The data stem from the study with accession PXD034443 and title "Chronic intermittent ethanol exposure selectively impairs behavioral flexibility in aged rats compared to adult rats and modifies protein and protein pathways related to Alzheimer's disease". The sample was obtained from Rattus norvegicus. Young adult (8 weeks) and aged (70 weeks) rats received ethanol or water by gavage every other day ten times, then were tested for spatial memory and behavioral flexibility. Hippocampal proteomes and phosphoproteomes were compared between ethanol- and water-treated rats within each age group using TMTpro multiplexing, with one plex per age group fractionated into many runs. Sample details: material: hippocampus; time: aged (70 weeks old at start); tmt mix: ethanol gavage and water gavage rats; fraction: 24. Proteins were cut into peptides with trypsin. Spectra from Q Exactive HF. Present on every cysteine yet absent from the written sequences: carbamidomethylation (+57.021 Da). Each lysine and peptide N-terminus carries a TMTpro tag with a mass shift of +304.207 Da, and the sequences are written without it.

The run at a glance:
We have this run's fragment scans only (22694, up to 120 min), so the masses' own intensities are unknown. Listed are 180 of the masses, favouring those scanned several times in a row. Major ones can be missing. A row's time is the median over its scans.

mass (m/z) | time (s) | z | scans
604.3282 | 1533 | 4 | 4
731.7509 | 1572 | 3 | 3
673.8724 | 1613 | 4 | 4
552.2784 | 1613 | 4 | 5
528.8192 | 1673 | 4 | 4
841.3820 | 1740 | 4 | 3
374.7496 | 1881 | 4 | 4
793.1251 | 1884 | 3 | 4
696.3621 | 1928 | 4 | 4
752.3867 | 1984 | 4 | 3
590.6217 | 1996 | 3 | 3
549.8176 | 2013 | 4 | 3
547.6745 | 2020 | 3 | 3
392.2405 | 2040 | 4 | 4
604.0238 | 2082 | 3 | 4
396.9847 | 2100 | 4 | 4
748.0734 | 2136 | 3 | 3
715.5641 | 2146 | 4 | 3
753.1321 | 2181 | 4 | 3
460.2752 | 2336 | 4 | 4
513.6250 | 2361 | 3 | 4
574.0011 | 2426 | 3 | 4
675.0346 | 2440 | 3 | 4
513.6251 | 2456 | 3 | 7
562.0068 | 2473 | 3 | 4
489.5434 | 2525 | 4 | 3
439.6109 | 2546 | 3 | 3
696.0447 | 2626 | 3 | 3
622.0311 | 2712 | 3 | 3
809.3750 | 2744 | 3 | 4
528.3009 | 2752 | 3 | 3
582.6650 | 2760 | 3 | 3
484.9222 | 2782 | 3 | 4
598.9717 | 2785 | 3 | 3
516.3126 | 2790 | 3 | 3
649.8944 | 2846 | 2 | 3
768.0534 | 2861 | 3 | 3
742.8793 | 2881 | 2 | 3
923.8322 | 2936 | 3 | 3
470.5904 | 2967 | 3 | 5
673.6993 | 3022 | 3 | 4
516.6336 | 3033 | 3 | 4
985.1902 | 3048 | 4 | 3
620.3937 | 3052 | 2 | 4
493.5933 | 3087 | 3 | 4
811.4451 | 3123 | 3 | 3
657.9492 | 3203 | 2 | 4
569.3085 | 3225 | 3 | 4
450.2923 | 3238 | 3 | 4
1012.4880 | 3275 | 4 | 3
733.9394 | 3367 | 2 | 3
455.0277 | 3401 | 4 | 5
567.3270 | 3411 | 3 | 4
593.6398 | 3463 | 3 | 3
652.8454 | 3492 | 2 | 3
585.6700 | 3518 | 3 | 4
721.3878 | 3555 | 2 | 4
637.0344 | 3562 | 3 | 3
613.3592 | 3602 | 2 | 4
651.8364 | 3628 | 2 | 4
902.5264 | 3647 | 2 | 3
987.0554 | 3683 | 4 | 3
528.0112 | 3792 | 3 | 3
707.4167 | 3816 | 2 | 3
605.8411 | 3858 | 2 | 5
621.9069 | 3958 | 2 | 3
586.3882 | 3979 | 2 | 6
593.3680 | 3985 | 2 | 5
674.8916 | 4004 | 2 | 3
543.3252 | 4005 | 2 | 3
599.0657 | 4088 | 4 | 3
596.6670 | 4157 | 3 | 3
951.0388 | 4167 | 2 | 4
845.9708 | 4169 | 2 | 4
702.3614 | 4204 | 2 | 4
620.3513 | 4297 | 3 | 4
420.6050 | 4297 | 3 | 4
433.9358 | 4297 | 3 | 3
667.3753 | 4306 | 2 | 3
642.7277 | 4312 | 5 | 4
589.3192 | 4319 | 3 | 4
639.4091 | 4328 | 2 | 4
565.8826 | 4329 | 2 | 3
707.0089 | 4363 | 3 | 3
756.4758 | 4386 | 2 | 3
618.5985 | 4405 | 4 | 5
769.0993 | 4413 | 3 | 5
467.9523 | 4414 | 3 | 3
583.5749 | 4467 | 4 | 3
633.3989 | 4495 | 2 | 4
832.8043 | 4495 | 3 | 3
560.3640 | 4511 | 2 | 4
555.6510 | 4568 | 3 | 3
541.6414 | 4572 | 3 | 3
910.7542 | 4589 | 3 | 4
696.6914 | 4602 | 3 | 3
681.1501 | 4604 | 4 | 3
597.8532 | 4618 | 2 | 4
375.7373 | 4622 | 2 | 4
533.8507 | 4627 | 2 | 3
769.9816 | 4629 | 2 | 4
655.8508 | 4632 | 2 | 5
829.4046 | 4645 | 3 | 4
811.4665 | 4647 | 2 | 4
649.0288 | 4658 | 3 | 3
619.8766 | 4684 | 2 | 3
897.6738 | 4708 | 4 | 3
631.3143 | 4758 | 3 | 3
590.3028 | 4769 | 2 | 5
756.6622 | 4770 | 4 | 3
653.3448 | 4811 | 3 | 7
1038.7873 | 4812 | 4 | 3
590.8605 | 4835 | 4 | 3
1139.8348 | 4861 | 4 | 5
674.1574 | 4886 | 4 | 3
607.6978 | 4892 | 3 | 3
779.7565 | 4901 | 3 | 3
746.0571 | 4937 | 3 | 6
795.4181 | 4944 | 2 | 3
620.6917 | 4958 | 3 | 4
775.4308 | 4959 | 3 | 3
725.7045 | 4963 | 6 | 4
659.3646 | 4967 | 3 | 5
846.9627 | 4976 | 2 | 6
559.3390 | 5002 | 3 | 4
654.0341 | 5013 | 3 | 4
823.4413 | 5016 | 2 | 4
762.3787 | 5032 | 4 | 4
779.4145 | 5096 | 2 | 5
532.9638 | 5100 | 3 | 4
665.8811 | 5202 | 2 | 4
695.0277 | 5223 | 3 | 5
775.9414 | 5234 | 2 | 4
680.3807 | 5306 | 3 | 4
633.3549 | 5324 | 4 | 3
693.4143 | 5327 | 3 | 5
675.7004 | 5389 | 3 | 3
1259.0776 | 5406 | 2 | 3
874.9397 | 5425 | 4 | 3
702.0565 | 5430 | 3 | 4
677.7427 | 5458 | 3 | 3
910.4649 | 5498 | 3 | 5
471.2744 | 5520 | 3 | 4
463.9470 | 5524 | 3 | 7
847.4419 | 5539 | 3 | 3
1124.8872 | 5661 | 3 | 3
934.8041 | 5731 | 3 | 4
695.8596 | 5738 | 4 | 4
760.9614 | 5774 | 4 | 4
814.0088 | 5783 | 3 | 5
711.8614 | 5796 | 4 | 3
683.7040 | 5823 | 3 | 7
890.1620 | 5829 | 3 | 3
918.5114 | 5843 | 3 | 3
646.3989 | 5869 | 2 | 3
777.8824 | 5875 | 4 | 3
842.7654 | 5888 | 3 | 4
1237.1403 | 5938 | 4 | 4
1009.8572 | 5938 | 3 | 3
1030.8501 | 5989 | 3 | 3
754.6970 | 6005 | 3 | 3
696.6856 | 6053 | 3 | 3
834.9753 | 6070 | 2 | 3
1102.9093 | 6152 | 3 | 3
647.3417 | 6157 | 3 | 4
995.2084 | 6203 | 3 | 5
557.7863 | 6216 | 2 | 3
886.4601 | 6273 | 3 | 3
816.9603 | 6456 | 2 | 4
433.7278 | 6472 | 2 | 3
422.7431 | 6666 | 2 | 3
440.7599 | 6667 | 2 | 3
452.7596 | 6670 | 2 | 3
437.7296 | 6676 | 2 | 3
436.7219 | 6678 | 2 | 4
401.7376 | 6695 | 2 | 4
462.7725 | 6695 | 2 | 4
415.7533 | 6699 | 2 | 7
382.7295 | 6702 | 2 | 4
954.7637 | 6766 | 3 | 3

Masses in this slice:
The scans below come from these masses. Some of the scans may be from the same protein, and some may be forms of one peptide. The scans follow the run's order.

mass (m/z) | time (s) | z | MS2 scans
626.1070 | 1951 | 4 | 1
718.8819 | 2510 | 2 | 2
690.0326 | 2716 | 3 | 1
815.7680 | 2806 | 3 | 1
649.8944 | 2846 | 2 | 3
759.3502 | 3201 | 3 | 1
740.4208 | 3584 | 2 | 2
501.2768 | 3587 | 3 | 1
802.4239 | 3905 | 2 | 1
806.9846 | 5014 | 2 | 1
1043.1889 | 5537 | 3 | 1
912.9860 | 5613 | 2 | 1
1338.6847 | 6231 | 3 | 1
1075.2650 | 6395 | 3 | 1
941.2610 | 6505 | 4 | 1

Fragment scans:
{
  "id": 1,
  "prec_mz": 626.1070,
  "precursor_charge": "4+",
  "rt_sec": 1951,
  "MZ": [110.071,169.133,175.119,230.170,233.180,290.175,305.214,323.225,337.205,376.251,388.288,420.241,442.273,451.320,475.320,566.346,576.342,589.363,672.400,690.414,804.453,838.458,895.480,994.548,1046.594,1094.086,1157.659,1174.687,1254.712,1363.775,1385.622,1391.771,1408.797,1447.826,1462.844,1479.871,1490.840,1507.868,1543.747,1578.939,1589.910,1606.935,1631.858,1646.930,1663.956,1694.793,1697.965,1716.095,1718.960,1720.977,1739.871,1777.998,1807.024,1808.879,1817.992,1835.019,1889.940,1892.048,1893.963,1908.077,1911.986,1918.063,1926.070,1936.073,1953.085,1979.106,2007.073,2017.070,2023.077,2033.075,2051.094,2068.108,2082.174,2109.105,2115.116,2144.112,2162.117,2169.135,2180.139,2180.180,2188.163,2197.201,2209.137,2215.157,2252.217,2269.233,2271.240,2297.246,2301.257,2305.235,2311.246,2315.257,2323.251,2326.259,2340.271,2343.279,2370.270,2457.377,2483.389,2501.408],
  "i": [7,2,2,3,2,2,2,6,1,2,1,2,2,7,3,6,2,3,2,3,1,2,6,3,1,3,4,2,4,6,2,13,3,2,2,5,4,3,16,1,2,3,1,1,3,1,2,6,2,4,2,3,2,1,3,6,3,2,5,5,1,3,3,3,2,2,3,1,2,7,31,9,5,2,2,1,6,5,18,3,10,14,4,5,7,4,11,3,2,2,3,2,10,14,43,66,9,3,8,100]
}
Peak labels:
- 110.071: Imm-H
- 305.214: intact tag
- 420.241: b1
- 451.320: y1
- 566.346: y2
- 576.342: b2
- 804.453: b4
- 838.458: y6
- 895.480: y7
- 994.548: y8
- 1157.659: b7-NH3
- 1174.687: b7
- 1254.712: b8-NH3
- 1391.771: b9-NH3
- 1408.797: b9
- 1479.871: a10
- 1490.840: b10-NH3
- 1507.868: b10
- 1578.939: a11
- 1589.910: b11-NH3
- 1606.935: b11
- 1646.930: b12-NH3
- 1663.956: b12
- 1697.965: y14
- 1720.977: b13
- 1777.998: b14
- 1807.024: a15
- 1817.992: b15-NH3
- 1835.019: b15
- 1908.077: y16-H2O
- 1918.063: b16-H2O
- 1926.070: y16
- 1936.073: b16
- 2033.075: b17-H2O
- 2051.094: b17
- 2082.174: y17
- 2501.408: p
Call: DRVETLRPHVVGGGGTDK
Est. probability: 0.99
Lower-ranked matches: none in contention
Protein: Serine/threonine-protein kinase MARK2 (Mark2, O08679)

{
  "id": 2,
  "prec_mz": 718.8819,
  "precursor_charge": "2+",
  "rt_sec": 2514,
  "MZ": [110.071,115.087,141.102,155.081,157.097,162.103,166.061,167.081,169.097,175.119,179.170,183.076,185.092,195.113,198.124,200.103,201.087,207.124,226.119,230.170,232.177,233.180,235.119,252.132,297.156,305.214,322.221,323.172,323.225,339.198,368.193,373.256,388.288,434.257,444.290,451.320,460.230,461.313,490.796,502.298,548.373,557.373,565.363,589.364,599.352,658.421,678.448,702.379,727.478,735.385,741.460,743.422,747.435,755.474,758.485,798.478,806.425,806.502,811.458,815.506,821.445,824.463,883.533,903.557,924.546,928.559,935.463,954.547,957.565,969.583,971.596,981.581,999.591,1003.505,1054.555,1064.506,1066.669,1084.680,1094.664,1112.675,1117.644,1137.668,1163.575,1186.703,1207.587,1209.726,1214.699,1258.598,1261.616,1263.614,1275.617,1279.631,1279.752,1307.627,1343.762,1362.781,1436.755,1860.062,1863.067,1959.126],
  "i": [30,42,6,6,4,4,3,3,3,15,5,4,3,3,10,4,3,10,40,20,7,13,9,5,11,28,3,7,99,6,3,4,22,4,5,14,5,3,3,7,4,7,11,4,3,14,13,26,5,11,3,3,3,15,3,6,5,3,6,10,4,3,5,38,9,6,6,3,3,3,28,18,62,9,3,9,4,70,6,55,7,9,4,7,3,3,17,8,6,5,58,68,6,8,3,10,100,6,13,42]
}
Peak labels:
- 175.119: y1
- 305.214: intact tag
- 373.256: y3
- 434.257: b1
- 502.298: y4
- 702.379: y6
- 735.385: b4
- 806.425: b5
- 935.463: b6
- 1003.505: y9
- 1064.506: b7
- 1163.575: b8
- 1436.755: p
Call: ESVDAEEVVR
Est. probability: 0.90
Lower-ranked matches: none in contention
Protein: Protocadherin 17 (Predicted) (Pcdh17, A6HU20)

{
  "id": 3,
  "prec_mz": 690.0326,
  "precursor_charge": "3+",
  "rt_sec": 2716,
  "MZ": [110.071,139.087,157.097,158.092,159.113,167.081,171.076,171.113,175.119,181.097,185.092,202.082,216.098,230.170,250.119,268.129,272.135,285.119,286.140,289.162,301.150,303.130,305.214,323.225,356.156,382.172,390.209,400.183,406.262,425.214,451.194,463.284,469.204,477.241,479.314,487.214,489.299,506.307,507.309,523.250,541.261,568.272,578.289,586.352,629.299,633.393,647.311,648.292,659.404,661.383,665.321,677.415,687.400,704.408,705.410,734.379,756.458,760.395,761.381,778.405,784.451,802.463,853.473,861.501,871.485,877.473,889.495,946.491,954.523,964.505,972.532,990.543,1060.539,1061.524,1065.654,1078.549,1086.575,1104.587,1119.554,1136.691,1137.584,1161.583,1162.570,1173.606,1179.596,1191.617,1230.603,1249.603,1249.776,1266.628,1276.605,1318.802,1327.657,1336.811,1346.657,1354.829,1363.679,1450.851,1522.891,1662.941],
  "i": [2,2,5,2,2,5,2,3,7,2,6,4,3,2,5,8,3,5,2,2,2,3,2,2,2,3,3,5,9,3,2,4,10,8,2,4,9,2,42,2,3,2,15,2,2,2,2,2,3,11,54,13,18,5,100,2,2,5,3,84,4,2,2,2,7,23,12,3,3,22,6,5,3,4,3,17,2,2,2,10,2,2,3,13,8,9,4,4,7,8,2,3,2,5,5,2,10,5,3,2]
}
Peak labels:
- 157.097: internal PS-CO
- 158.092: y1-NH3
- 167.081: internal PS-H2O
- 175.119: y1
- 185.092: internal PS
- 202.082: internal NS
- 216.098: internal TN
- 268.129: internal TPS-H2O
- 272.135: y2-NH3
- 285.119: internal STN-H2O
- 286.140: internal TPS
- 289.162: y2
- 301.150: internal NSV
- 303.130: internal STN
- 305.214: intact tag
- 390.209: y3
- 400.183: internal PSTN
- 406.262: b1
- 477.241: y4
- 479.314: a2
- 487.214: internal PSTNS
- 489.299: b2-H2O
- 507.309: b2
- 578.289: y5
- 586.352: b3-H2O
- 647.311: y6-H2O
- 648.292: y6-NH3
- 665.321: y6
- 677.415: a4
- 687.400: b4-H2O
- 705.410: b4
- 760.395: y7-H2O
- 761.381: y7-NH3
- 778.405: y7
- 784.451: b5-H2O
- 802.463: b5
- 861.501: a6
- 871.485: b6-H2O
- 877.473: y8
- 889.495: b6
- 946.491: y9-H2O
- 964.505: y9
- 972.532: b7-H2O
- 990.543: b7
- 1060.539: y10-H2O
- 1061.524: y10-NH3
- 1078.549: y10
- 1086.575: b8-H2O
- 1104.587: b8
- 1161.583: y11-H2O
- 1162.570: y11-NH3
- 1173.606: b9-H2O
- 1179.596: y11
- 1191.617: b9
- 1249.603: y12-NH3
- 1266.628: y12
- 1346.657: y13-NH3
- 1363.679: y13
Call: TTPTPSTNSVLSTSTNR
Est. probability: 0.99
Lower-ranked matches: none in contention
Protein: Serine/threonine-protein kinase MARK2 (Mark2, O08679)

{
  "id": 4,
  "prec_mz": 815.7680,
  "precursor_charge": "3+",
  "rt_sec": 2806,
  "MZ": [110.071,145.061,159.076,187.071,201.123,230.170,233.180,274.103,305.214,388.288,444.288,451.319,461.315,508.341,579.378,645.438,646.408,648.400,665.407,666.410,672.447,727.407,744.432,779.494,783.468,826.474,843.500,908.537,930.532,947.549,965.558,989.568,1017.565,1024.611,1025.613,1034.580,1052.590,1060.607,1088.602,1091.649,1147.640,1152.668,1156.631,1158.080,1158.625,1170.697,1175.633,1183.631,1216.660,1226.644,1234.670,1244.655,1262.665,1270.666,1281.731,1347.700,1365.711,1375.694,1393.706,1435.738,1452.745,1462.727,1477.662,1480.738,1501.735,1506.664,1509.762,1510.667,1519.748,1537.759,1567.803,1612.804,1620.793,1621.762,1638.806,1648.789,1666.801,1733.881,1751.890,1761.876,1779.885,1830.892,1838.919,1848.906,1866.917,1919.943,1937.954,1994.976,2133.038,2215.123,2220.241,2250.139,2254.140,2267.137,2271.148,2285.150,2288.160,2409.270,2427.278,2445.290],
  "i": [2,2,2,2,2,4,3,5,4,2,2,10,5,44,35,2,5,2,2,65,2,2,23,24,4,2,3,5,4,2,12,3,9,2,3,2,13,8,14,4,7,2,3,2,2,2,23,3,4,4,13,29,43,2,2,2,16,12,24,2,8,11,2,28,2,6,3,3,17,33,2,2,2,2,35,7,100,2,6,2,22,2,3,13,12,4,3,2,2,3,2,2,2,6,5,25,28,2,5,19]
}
Peak labels:
- 145.061: internal SG
- 159.076: internal SA
- 187.071: internal AD
- 201.123: internal LS
- 274.103: internal SGE
- 305.214: intact tag
- 451.319: y1
- 461.315: b1
- 508.341: y2
- 579.378: y3
- 648.400: y4-H2O
- 666.410: y4
- 727.407: b4-NH3
- 744.432: b4
- 779.494: y5
- 826.474: b5-NH3
- 843.500: b5
- 908.537: y6
- 930.532: b6
- 947.549: y7-H2O
- 965.558: y7
- 989.568: a7
- 1017.565: b7
- 1034.580: y8-H2O
- 1052.590: y8
- 1060.607: a8
- 1088.602: b8
- 1147.640: a9
- 1175.633: b9
- 1183.631: y9
- 1234.670: a10
- 1244.655: b10-H2O
- 1262.665: b10
- 1270.666: y10
- 1365.711: a11
- 1375.694: b11-H2O
- 1393.706: b11
- 1452.745: a12
- 1462.727: b12-H2O
- 1480.738: b12
- 1509.762: a13
- 1519.748: b13-H2O
- 1537.759: b13
- 1638.806: a14
- 1648.789: b14-H2O
- 1666.801: b14
- 1751.890: a15
- 1761.876: b15-H2O
- 1779.885: b15
- 1838.919: a16
- 1848.906: b16-H2O
- 1866.917: b16
- 1919.943: b17-H2O
- 1937.954: b17
- 1994.976: b18
- 2445.290: p
Call: RPADVSSASSMSGELSAGK
Est. probability: 0.99
Lower-ranked matches: none in contention
Protein: Ubiquitin carboxyl-terminal hydrolase 8 (Usp8, D3ZN39)

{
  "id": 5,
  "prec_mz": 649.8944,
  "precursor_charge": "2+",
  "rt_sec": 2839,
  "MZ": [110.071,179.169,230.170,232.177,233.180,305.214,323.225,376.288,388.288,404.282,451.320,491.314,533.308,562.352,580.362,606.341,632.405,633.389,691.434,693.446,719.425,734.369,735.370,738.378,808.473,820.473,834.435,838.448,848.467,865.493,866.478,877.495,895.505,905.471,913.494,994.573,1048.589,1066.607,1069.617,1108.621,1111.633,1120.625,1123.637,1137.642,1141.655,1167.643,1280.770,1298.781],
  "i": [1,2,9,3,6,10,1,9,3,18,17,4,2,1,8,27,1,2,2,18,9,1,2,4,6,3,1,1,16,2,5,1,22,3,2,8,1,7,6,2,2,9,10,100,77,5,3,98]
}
Peak labels: -
Call: unassigned

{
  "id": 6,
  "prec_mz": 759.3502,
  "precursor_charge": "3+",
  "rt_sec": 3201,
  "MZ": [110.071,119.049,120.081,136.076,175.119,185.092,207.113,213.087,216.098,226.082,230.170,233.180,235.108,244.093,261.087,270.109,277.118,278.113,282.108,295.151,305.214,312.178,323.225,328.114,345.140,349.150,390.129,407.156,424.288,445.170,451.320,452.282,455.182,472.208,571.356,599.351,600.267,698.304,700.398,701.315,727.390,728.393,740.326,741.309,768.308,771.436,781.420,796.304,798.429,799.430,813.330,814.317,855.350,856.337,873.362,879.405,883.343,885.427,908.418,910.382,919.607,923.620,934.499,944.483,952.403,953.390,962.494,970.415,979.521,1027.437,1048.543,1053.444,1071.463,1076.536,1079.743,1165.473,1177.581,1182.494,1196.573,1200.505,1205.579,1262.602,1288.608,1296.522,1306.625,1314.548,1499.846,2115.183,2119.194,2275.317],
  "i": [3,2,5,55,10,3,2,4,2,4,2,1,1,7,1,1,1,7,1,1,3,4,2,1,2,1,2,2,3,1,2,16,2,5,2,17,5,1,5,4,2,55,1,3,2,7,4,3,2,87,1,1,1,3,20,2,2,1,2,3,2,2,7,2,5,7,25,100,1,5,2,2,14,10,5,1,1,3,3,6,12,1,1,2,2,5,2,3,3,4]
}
Peak labels:
- 110.071: Imm-H
- 120.081: Imm-F
- 136.076: Imm-Y
- 175.119: y1
- 185.092: internal PD-CO
- 207.113: internal AY-CO
- 213.087: internal PD
- 216.098: internal NE-CO
- 226.082: internal NE-H2O
- 235.108: internal AY
- 244.093: internal NE
- 270.109: internal PDG
- 277.118: internal FE
- 278.113: internal YN
- 295.151: y2-NH3
- 305.214: intact tag
- 312.178: y2
- 345.140: internal NET
- 349.150: internal AYN
- 407.156: internal YNE
- 424.288: a1
- 452.282: b1
- 455.182: y3-NH3
- 472.208: y3
- 571.356: a2
- 599.351: b2
- 600.267: y4
- 700.398: a3
- 701.315: y5
- 728.393: b3
- 740.326: y6-H2O
- 741.309: y6-NH3
- 771.436: a4
- 781.420: b4-H2O
- 799.430: b4
- 855.350: y7-H2O
- 856.337: y7-NH3
- 873.362: y7
- 934.499: a5
- 944.483: b5-H2O
- 952.403: y8-H2O
- 953.390: y8-NH3
- 962.494: b5
- 970.415: y8
- 1048.543: a6
- 1053.444: y9-H2O
- 1071.463: y9
- 1076.536: b6
- 1177.581: a7
- 1182.494: y10-H2O
- 1200.505: y10
- 1205.579: b7
- 1288.608: b8-H2O
- 1306.625: b8
- 1314.548: y11
Call: FFEAYNETPDGTQCHR
Est. probability: 0.99
Lower-ranked matches: none in contention
Protein: NADH dehydrogenase [ubiquinone] 1 alpha subcomplex subunit 11 (Ndufa11, Q80W89)

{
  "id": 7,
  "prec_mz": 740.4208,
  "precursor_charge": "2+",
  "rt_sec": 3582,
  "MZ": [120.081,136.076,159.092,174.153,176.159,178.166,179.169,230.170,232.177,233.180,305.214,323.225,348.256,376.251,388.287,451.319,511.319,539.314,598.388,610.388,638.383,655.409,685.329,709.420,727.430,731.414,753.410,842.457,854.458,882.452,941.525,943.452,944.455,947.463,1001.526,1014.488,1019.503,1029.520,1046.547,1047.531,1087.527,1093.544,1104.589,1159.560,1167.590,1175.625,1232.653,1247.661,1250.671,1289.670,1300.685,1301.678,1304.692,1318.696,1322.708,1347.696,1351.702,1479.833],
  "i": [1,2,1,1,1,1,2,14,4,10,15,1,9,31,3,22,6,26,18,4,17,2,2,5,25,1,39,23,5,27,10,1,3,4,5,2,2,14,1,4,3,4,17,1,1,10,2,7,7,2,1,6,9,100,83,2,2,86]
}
Peak labels:
- 120.081: Imm-F
- 136.076: Imm-Y
- 305.214: intact tag
- 348.256: a1
- 376.251: b1
- 451.319: y1
- 511.319: a2
- 539.314: b2
- 598.388: y2
- 610.388: a3
- 638.383: b3
- 709.420: y3-H2O
- 727.430: y3
- 731.414: p-H2O 2+
- 753.410: b4
- 842.457: y4
- 854.458: a5
- 882.452: b5
- 941.525: y5
- 1001.526: a6
- 1029.520: b6
- 1104.589: y6
- 1479.833: p
Call: AYVDEFK
Est. probability: 0.99
Lower-ranked matches: none in contention
Protein: Aminopeptidase B (Rnpep, O09175)

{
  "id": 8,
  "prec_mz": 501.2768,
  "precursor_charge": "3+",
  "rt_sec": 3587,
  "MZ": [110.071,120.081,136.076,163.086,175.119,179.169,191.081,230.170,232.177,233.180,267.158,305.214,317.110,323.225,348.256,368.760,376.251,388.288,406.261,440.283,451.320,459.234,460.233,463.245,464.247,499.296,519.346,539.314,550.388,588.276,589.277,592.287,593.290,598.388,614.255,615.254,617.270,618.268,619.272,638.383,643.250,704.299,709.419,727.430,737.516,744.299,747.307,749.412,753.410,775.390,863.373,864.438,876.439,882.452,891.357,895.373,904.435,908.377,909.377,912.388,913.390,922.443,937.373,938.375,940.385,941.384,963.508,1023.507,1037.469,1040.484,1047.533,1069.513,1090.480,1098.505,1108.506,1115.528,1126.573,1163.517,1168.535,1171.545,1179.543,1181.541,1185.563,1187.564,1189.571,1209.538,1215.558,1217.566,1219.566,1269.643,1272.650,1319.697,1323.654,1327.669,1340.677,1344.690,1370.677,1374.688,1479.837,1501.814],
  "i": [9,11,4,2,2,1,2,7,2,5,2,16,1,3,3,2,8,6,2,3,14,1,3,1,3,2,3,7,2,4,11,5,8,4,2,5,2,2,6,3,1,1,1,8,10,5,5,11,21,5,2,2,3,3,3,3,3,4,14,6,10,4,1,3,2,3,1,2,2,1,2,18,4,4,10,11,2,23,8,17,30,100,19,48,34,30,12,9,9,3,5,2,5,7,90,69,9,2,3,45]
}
Peak labels:
- 120.081: Imm-F
- 136.076: Imm-Y
- 305.214: intact tag
- 348.256: a1
- 376.251: b1
- 451.320: y1
- 539.314: b2
- 598.388: y2
- 638.383: b3
- 749.412: y3
- 753.410: b4
- 864.438: y4
- 876.439: a5
- 904.435: b5
- 963.508: y5
- 1126.573: y6
- 1501.814: p
Call: AYVDEFK + a sodium ion in place of a proton (+21.982 Da) (site open)
Est. probability: 0.40
Lower-ranked matches: none in contention
Protein: Aminopeptidase B (Rnpep, O09175), if the peptide is right

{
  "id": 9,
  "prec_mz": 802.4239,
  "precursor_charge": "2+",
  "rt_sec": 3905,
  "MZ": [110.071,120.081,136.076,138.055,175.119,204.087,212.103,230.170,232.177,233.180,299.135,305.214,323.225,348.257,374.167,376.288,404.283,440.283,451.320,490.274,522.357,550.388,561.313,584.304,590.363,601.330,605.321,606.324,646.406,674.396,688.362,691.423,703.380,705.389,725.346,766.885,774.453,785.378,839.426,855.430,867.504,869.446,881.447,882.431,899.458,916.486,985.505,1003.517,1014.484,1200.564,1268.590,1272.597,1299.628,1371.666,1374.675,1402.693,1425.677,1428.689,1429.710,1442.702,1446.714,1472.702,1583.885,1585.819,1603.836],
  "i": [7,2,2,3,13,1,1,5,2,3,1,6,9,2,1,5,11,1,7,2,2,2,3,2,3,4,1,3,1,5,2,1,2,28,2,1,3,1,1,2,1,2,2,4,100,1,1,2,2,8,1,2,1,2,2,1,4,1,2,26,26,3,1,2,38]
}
Peak labels:
- 175.119: y1
- 212.103: internal PN
- 299.135: internal PNS
- 305.214: intact tag
- 374.167: y3-NH3
- 376.288: a1
- 404.283: b1
- 584.304: y5-NH3
- 590.363: b2
- 601.330: y5
- 688.362: y6
- 705.389: b3
- 785.378: y7-NH3
- 881.447: y8-H2O
- 882.431: y8-NH3
- 899.458: y8
- 916.486: b5
- 985.505: b6-H2O
- 1003.517: b6
- 1014.484: y9
- 1200.564: y10
- 1603.836: p
Call: VWDPNSPLTDR
Est. probability: 0.99
Lower-ranked matches: none in contention
Protein: Metastasis associated 1 family, member 3 (Mta3, A0A0G2JTK6)

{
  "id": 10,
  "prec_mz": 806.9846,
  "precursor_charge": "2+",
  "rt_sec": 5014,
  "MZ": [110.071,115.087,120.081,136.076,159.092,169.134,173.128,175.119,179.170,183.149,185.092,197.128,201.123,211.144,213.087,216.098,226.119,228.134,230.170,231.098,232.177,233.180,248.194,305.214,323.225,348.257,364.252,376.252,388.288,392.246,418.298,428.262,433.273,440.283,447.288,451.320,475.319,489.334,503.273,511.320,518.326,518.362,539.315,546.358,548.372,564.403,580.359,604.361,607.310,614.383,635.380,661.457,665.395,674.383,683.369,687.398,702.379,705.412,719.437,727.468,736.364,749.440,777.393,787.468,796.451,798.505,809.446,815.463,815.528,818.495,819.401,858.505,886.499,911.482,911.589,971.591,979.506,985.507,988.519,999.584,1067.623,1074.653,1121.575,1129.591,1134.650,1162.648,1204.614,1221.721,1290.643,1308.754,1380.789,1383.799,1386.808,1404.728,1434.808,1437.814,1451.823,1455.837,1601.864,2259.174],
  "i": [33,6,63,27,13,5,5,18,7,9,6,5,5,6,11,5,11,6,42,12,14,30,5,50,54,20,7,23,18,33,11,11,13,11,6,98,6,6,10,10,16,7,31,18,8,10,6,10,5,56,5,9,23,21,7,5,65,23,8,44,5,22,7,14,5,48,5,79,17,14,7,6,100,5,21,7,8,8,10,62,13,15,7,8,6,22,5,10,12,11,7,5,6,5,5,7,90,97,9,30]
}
Peak labels:
- 120.081: Imm-F
- 136.076: Imm-Y
- 305.214: intact tag
- 364.252: a1
- 392.246: b1
- 451.320: y1
- 511.320: a2
- 539.315: b2
- 614.383: y2
- 674.383: a3
- 702.379: b3
- 727.468: y3
- 787.468: a4
- 798.505: y4
- 815.463: b4
- 858.505: a5
- 886.499: b5
- 911.589: y5
- 971.591: a6
- 999.584: b6
- 1074.653: y6
- 1134.650: a7
- 1162.648: b7
- 1221.721: y7
Call: SFYLALYK
Est. probability: 0.99
Lower-ranked matches: none in contention
Protein: Ribosome quality control complex subunit TCF25 (Tcf25, A0A8I6ASZ5)

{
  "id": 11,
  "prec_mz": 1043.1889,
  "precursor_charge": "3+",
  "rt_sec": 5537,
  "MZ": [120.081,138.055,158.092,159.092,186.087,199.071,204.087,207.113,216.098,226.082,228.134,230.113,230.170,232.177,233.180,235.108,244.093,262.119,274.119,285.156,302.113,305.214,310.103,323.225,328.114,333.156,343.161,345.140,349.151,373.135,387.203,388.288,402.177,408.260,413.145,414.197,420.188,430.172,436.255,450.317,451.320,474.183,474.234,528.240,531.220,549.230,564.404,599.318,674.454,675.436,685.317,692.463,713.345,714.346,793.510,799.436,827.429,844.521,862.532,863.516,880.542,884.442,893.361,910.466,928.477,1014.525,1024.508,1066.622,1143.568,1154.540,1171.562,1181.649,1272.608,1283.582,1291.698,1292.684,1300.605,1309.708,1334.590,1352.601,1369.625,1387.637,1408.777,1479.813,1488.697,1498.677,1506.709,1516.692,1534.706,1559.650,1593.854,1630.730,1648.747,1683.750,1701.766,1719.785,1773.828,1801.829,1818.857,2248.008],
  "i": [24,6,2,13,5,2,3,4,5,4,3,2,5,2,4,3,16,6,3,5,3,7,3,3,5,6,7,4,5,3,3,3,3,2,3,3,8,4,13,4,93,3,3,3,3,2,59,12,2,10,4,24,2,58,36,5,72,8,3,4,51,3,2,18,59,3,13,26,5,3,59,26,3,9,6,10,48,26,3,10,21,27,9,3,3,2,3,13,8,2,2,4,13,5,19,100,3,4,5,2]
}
Peak labels:
- 120.081: Imm-F
- 158.092: internal NA-CO
- 159.092: Imm-W
- 186.087: internal NA
- 207.113: internal SF-CO
- 216.098: internal TN
- 226.082: internal NE-H2O
- 228.134: internal VQ
- 230.113: internal TQ
- 235.108: internal SF
- 244.093: internal NE
- 262.119: internal FN
- 274.119: internal WS
- 285.156: internal NAV
- 302.113: internal DW
- 305.214: intact tag
- 333.156: internal FNA
- 343.161: internal VQD
- 345.140: internal TNE
- 349.151: internal SFN
- 373.135: internal NEE
- 408.260: a1
- 414.197: internal AVQD
- 420.188: internal SFNA
- 430.172: internal QDW
- 436.255: b1
- 451.320: y1
- 474.183: internal TNEE
- 564.404: y2
- 599.318: b2
- 674.454: y3-H2O
- 675.436: y3-NH3
- 692.463: y3
- 714.346: b3
- 793.510: y4
- 799.436: a4
- 827.429: b4
- 862.532: y5-H2O
- 863.516: y5-NH3
- 880.542: y5
- 910.466: b5-H2O
- 928.477: b5
- 1024.508: b6-H2O
- 1066.622: y6
- 1143.568: a7
- 1154.540: b7-NH3
- 1171.562: b7
- 1181.649: y7
- 1272.608: a8
- 1283.582: b8-NH3
- 1291.698: y8-H2O
- 1292.684: y8-NH3
- 1300.605: b8
- 1309.708: y8
- 1369.625: b9-H2O
- 1387.637: b9
- 1408.777: y9
- 1479.813: y10
- 1506.709: a10
- 1516.692: b10-H2O
- 1534.706: b10
- 1593.854: y11
- 1630.730: b11-H2O
- 1648.747: b11
- 1701.766: b12-H2O
- 1719.785: b12
- 1801.829: b13-NH3
- 1818.857: b13
- 2248.008: b16
Call: MYDITNEESFNAVQDWSTQIK
Est. probability: 0.99
Lower-ranked matches: none in contention
Protein: Ras-related protein Rab-3A (Rab3a, P63012) (or a close relative)

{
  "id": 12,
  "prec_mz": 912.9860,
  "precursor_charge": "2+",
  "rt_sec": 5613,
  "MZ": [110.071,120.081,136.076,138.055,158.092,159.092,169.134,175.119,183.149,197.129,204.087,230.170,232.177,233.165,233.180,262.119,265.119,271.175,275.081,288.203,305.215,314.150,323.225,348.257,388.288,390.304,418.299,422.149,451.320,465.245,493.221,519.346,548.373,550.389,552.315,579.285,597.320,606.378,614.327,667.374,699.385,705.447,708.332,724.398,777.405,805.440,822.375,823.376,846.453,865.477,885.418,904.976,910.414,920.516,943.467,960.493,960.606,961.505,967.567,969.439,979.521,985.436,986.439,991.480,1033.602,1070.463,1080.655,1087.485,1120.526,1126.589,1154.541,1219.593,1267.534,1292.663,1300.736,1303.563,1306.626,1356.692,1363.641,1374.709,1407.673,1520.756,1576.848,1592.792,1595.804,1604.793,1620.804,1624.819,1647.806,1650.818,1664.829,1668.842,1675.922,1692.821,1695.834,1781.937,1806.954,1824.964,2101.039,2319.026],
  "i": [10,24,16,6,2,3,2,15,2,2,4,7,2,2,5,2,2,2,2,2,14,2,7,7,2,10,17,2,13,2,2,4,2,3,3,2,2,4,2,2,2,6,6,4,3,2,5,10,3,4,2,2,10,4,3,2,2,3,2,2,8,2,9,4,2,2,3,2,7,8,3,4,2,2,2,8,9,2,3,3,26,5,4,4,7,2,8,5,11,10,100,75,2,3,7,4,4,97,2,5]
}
Peak labels:
- 120.081: Imm-F
- 136.076: Imm-Y
- 158.092: y1-NH3
- 175.119: y1
- 271.175: y2-NH3
- 288.203: y2
- 305.215: intact tag
- 390.304: a1
- 418.299: b1
- 422.149: internal CNF
- 519.346: b2
- 552.315: y4
- 606.378: b3
- 699.385: y5
- 705.447: b4
- 846.453: y6
- 865.477: b5
- 943.467: y7-NH3
- 960.493: y7
- 961.505: b6-H2O
- 979.521: b6
- 1120.526: y8
- 1126.589: b7
- 1219.593: y9
- 1306.626: y10
- 1356.692: b9-H2O
- 1374.709: b9
- 1407.673: y11
- 1520.756: b10-NH3
- 1824.964: p
Call: ITSVCNFFTYIR
Est. probability: 0.99
Lower-ranked matches: none in contention
Protein: Rab-3A-interacting protein (Rab3ip, Q62739)

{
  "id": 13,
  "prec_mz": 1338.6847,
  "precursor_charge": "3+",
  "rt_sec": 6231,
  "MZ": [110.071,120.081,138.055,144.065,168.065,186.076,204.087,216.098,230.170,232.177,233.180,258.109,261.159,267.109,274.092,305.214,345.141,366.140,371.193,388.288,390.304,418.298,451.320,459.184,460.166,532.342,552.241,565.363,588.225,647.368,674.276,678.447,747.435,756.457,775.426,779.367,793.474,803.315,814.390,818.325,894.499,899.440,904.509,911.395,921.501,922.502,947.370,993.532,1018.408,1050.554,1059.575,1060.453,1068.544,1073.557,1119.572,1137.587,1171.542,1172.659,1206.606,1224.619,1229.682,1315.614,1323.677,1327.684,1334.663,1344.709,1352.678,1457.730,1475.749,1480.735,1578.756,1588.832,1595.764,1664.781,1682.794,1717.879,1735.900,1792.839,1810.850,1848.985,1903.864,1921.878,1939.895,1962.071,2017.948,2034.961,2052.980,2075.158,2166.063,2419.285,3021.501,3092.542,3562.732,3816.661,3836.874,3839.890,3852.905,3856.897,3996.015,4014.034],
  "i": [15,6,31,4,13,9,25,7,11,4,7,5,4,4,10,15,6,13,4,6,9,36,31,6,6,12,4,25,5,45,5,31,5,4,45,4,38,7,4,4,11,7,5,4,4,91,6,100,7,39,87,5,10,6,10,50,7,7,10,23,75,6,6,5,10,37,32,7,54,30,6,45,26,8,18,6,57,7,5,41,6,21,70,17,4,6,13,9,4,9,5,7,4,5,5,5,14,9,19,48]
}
Peak labels:
- 110.071: Imm-H
- 120.081: Imm-F
- 216.098: internal SQ
- 258.109: internal QE
- 261.159: internal LF
- 267.109: internal HE
- 305.214: intact tag
- 345.141: internal SQE
- 371.193: internal QEL
- 390.304: a1
- 418.298: b1
- 451.320: y1
- 459.184: internal SQQD
- 460.166: internal DSQE
- 532.342: b2
- 565.363: y2
- 647.368: b3
- 678.447: y3
- 747.435: a4
- 775.426: b4
- 793.474: y4
- 894.499: a5
- 904.509: y5-H2O
- 922.502: b5
- 993.532: b6
- 1050.554: b7
- 1059.575: y6
- 1119.572: b8-H2O
- 1137.587: b8
- 1172.659: y7
- 1206.606: b9-H2O
- 1224.619: b9
- 1229.682: y8
- 1327.684: y9-NH3
- 1334.663: b10-H2O
- 1344.709: y9
- 1352.678: b10
- 1457.730: y10-H2O
- 1475.749: y10
- 1480.735: b11
- 1588.832: y11
- 1595.764: b12
- 1664.781: b13-H2O
- 1682.794: b13
- 1717.879: y12-H2O
- 1735.900: y12
- 1792.839: b14-H2O
- 1810.850: b14
- 1848.985: y13
- 1921.878: b15-H2O
- 1939.895: b15
- 1962.071: y14
- 2034.961: b16-H2O
- 2052.980: b16
- 2075.158: y15
- 2166.063: b17
- 2419.285: y18
- 3021.501: y24
- 3092.542: b25
- 4014.034: p
Call: INDQFAGSSQQDSQELLLFLMDGLHEDLNK
Est. probability: 0.99
Lower-ranked matches: none in contention
Protein: Ubiquitin carboxyl-terminal hydrolase 8 (Usp8, D3ZN39)

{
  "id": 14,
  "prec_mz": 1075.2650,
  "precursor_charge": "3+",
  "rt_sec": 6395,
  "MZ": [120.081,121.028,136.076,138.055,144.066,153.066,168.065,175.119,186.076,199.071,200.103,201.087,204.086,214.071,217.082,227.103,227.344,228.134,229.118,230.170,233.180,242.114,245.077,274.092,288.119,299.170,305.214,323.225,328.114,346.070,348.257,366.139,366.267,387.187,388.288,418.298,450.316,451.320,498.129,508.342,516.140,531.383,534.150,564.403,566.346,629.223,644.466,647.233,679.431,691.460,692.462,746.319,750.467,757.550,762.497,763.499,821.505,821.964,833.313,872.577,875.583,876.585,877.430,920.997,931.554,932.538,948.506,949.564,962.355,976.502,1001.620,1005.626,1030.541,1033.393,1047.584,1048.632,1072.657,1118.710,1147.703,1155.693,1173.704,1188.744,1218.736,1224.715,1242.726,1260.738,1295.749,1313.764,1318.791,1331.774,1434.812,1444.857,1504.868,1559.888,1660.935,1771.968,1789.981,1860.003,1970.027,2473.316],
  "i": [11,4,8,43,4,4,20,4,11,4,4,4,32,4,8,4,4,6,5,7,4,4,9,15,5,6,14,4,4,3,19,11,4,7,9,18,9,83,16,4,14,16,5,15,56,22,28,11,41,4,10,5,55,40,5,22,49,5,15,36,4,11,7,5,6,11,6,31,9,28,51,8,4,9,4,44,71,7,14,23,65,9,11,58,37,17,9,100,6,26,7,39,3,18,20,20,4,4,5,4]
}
Peak labels:
- 199.071: internal DT-H2O
- 200.103: internal QA
- 201.087: internal EA
- 217.082: internal DT
- 228.134: internal VQ
- 229.118: internal LD
- 245.077: internal DE
- 288.119: internal SEA
- 299.170: internal VQA
- 305.214: intact tag
- 387.187: internal SALD
- 418.298: b1
- 451.320: y1
- 531.383: b2
- 566.346: y2
- 644.466: b3
- 679.431: y3
- 750.467: y4
- 757.550: b4
- 821.505: y5
- 872.577: b5
- 931.554: y6-H2O
- 932.538: y6-NH3
- 949.564: y6
- 1001.620: b6
- 1048.632: y7
- 1072.657: b7
- 1147.703: y8
- 1155.693: b8-H2O
- 1173.704: b8
- 1218.736: y9
- 1242.726: b9-H2O
- 1260.738: b9
- 1313.764: b10-H2O
- 1331.774: b10
- 1434.812: y11
- 1444.857: b11
- 1559.888: b12
- 1660.935: b13
- 1771.968: b14-H2O
- 1789.981: b14
Call: ILLLDEATSALDTESEAVVQAALDK
Est. probability: 0.99
Lower-ranked matches: none in contention
Protein: P-type phospholipid transporter (Abcb1a, A0A9K3Y745)

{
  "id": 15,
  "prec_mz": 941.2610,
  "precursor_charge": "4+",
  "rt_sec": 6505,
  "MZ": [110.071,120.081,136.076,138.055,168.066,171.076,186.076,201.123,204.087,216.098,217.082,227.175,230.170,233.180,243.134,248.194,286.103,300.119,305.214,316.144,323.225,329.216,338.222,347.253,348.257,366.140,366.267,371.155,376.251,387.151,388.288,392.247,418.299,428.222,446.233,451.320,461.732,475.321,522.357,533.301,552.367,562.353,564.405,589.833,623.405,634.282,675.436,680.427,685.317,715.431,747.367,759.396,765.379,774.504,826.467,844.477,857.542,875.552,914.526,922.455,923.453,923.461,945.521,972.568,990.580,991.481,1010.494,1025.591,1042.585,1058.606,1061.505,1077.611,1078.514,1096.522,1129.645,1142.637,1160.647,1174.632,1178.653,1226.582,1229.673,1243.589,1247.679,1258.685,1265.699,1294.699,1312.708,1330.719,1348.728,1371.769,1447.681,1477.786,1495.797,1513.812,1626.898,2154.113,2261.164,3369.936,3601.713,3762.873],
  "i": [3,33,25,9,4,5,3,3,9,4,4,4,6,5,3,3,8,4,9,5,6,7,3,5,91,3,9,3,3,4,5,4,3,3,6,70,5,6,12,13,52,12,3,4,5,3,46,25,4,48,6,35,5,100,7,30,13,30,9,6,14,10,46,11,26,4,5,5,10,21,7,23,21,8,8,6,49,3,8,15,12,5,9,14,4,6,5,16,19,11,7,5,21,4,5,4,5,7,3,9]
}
Peak labels:
- 120.081: Imm-F
- 136.076: Imm-Y
- 201.123: internal SL
- 216.098: internal SQ
- 217.082: internal TD
- 227.175: internal LI
- 243.134: internal IE
- 305.214: intact tag
- 348.257: a1
- 376.251: b1
- 451.320: y1
- 475.321: b2
- 552.367: y2
- 562.353: b3
- 675.436: b4
- 715.431: y3
- 774.504: b5
- 826.467: y4-H2O
- 844.477: y4
- 857.542: b6-H2O
- 875.552: b6
- 945.521: y5
- 972.568: b7-H2O
- 990.580: b7
- 1058.606: y6
- 1077.611: b8
- 1129.645: y7
- 1160.647: b9-H2O
- 1178.653: b9
- 1247.679: b10-H2O
- 1258.685: y8
- 1265.699: b10
- 1348.728: b11-H2O
- 1371.769: y9
- 1495.797: b12-H2O
- 1513.812: b12
- 1626.898: b13
- 2261.164: b19-NH3
Call: AVSLVTDSTSTFLSQTTYALIEAITEYTK
Est. probability: 0.99
Lower-ranked matches: none in contention
Protein: Diablo IAP-binding mitochondrial protein (Diablo, A6J143)

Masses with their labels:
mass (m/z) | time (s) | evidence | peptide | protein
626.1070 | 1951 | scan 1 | DRVETLRPHVVGGGGTDK | Mark2
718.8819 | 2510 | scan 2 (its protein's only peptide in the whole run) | ESVDAEEVVR | Pcdh17 (rests on one peptide)
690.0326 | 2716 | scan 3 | TTPTPSTNSVLSTSTNR | Mark2
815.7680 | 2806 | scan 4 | RPADVSSASSMSGELSAGK | Usp8
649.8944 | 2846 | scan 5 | not assigned | -
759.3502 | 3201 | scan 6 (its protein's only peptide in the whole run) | FFEAYNETPDGTQCHR | Ndufa11 (rests on one peptide)
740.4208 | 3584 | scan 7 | AYVDEFK | Rnpep
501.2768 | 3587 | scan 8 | AYVDEFK plus a sodium ion in place of a proton (+21.982 Da), site not determined (only a guess) | Rnpep, if the peptide is right
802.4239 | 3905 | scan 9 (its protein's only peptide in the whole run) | VWDPNSPLTDR | Mta3 (rests on one peptide)
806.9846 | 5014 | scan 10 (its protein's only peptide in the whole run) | SFYLALYK | Tcf25 (rests on one peptide)
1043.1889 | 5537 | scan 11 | MYDITNEESFNAVQDWSTQIK | Rab3a (or a close relative)
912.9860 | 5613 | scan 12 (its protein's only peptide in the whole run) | ITSVCNFFTYIR | Rab3ip (rests on one peptide)
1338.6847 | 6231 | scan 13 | INDQFAGSSQQDSQELLLFLMDGLHEDLNK | Usp8
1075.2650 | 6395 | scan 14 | ILLLDEATSALDTESEAVVQAALDK | Abcb1a
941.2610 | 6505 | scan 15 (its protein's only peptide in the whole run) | AVSLVTDSTSTFLSQTTYALIEAITEYTK | Diablo (rests on one peptide)

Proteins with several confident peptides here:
- Scans 1 and 3: 2 peptides of Serine/threonine-protein kinase MARK2 (Mark2, O08679). These scans cover residues 463-479 and 597-614 of its 722 residues.
- Scans 4 and 13: 2 peptides of Ubiquitin carboxyl-terminal hydrolase 8 (Usp8, D3ZN39). These scans cover residues 575-593 and 820-849 of its 1081 residues.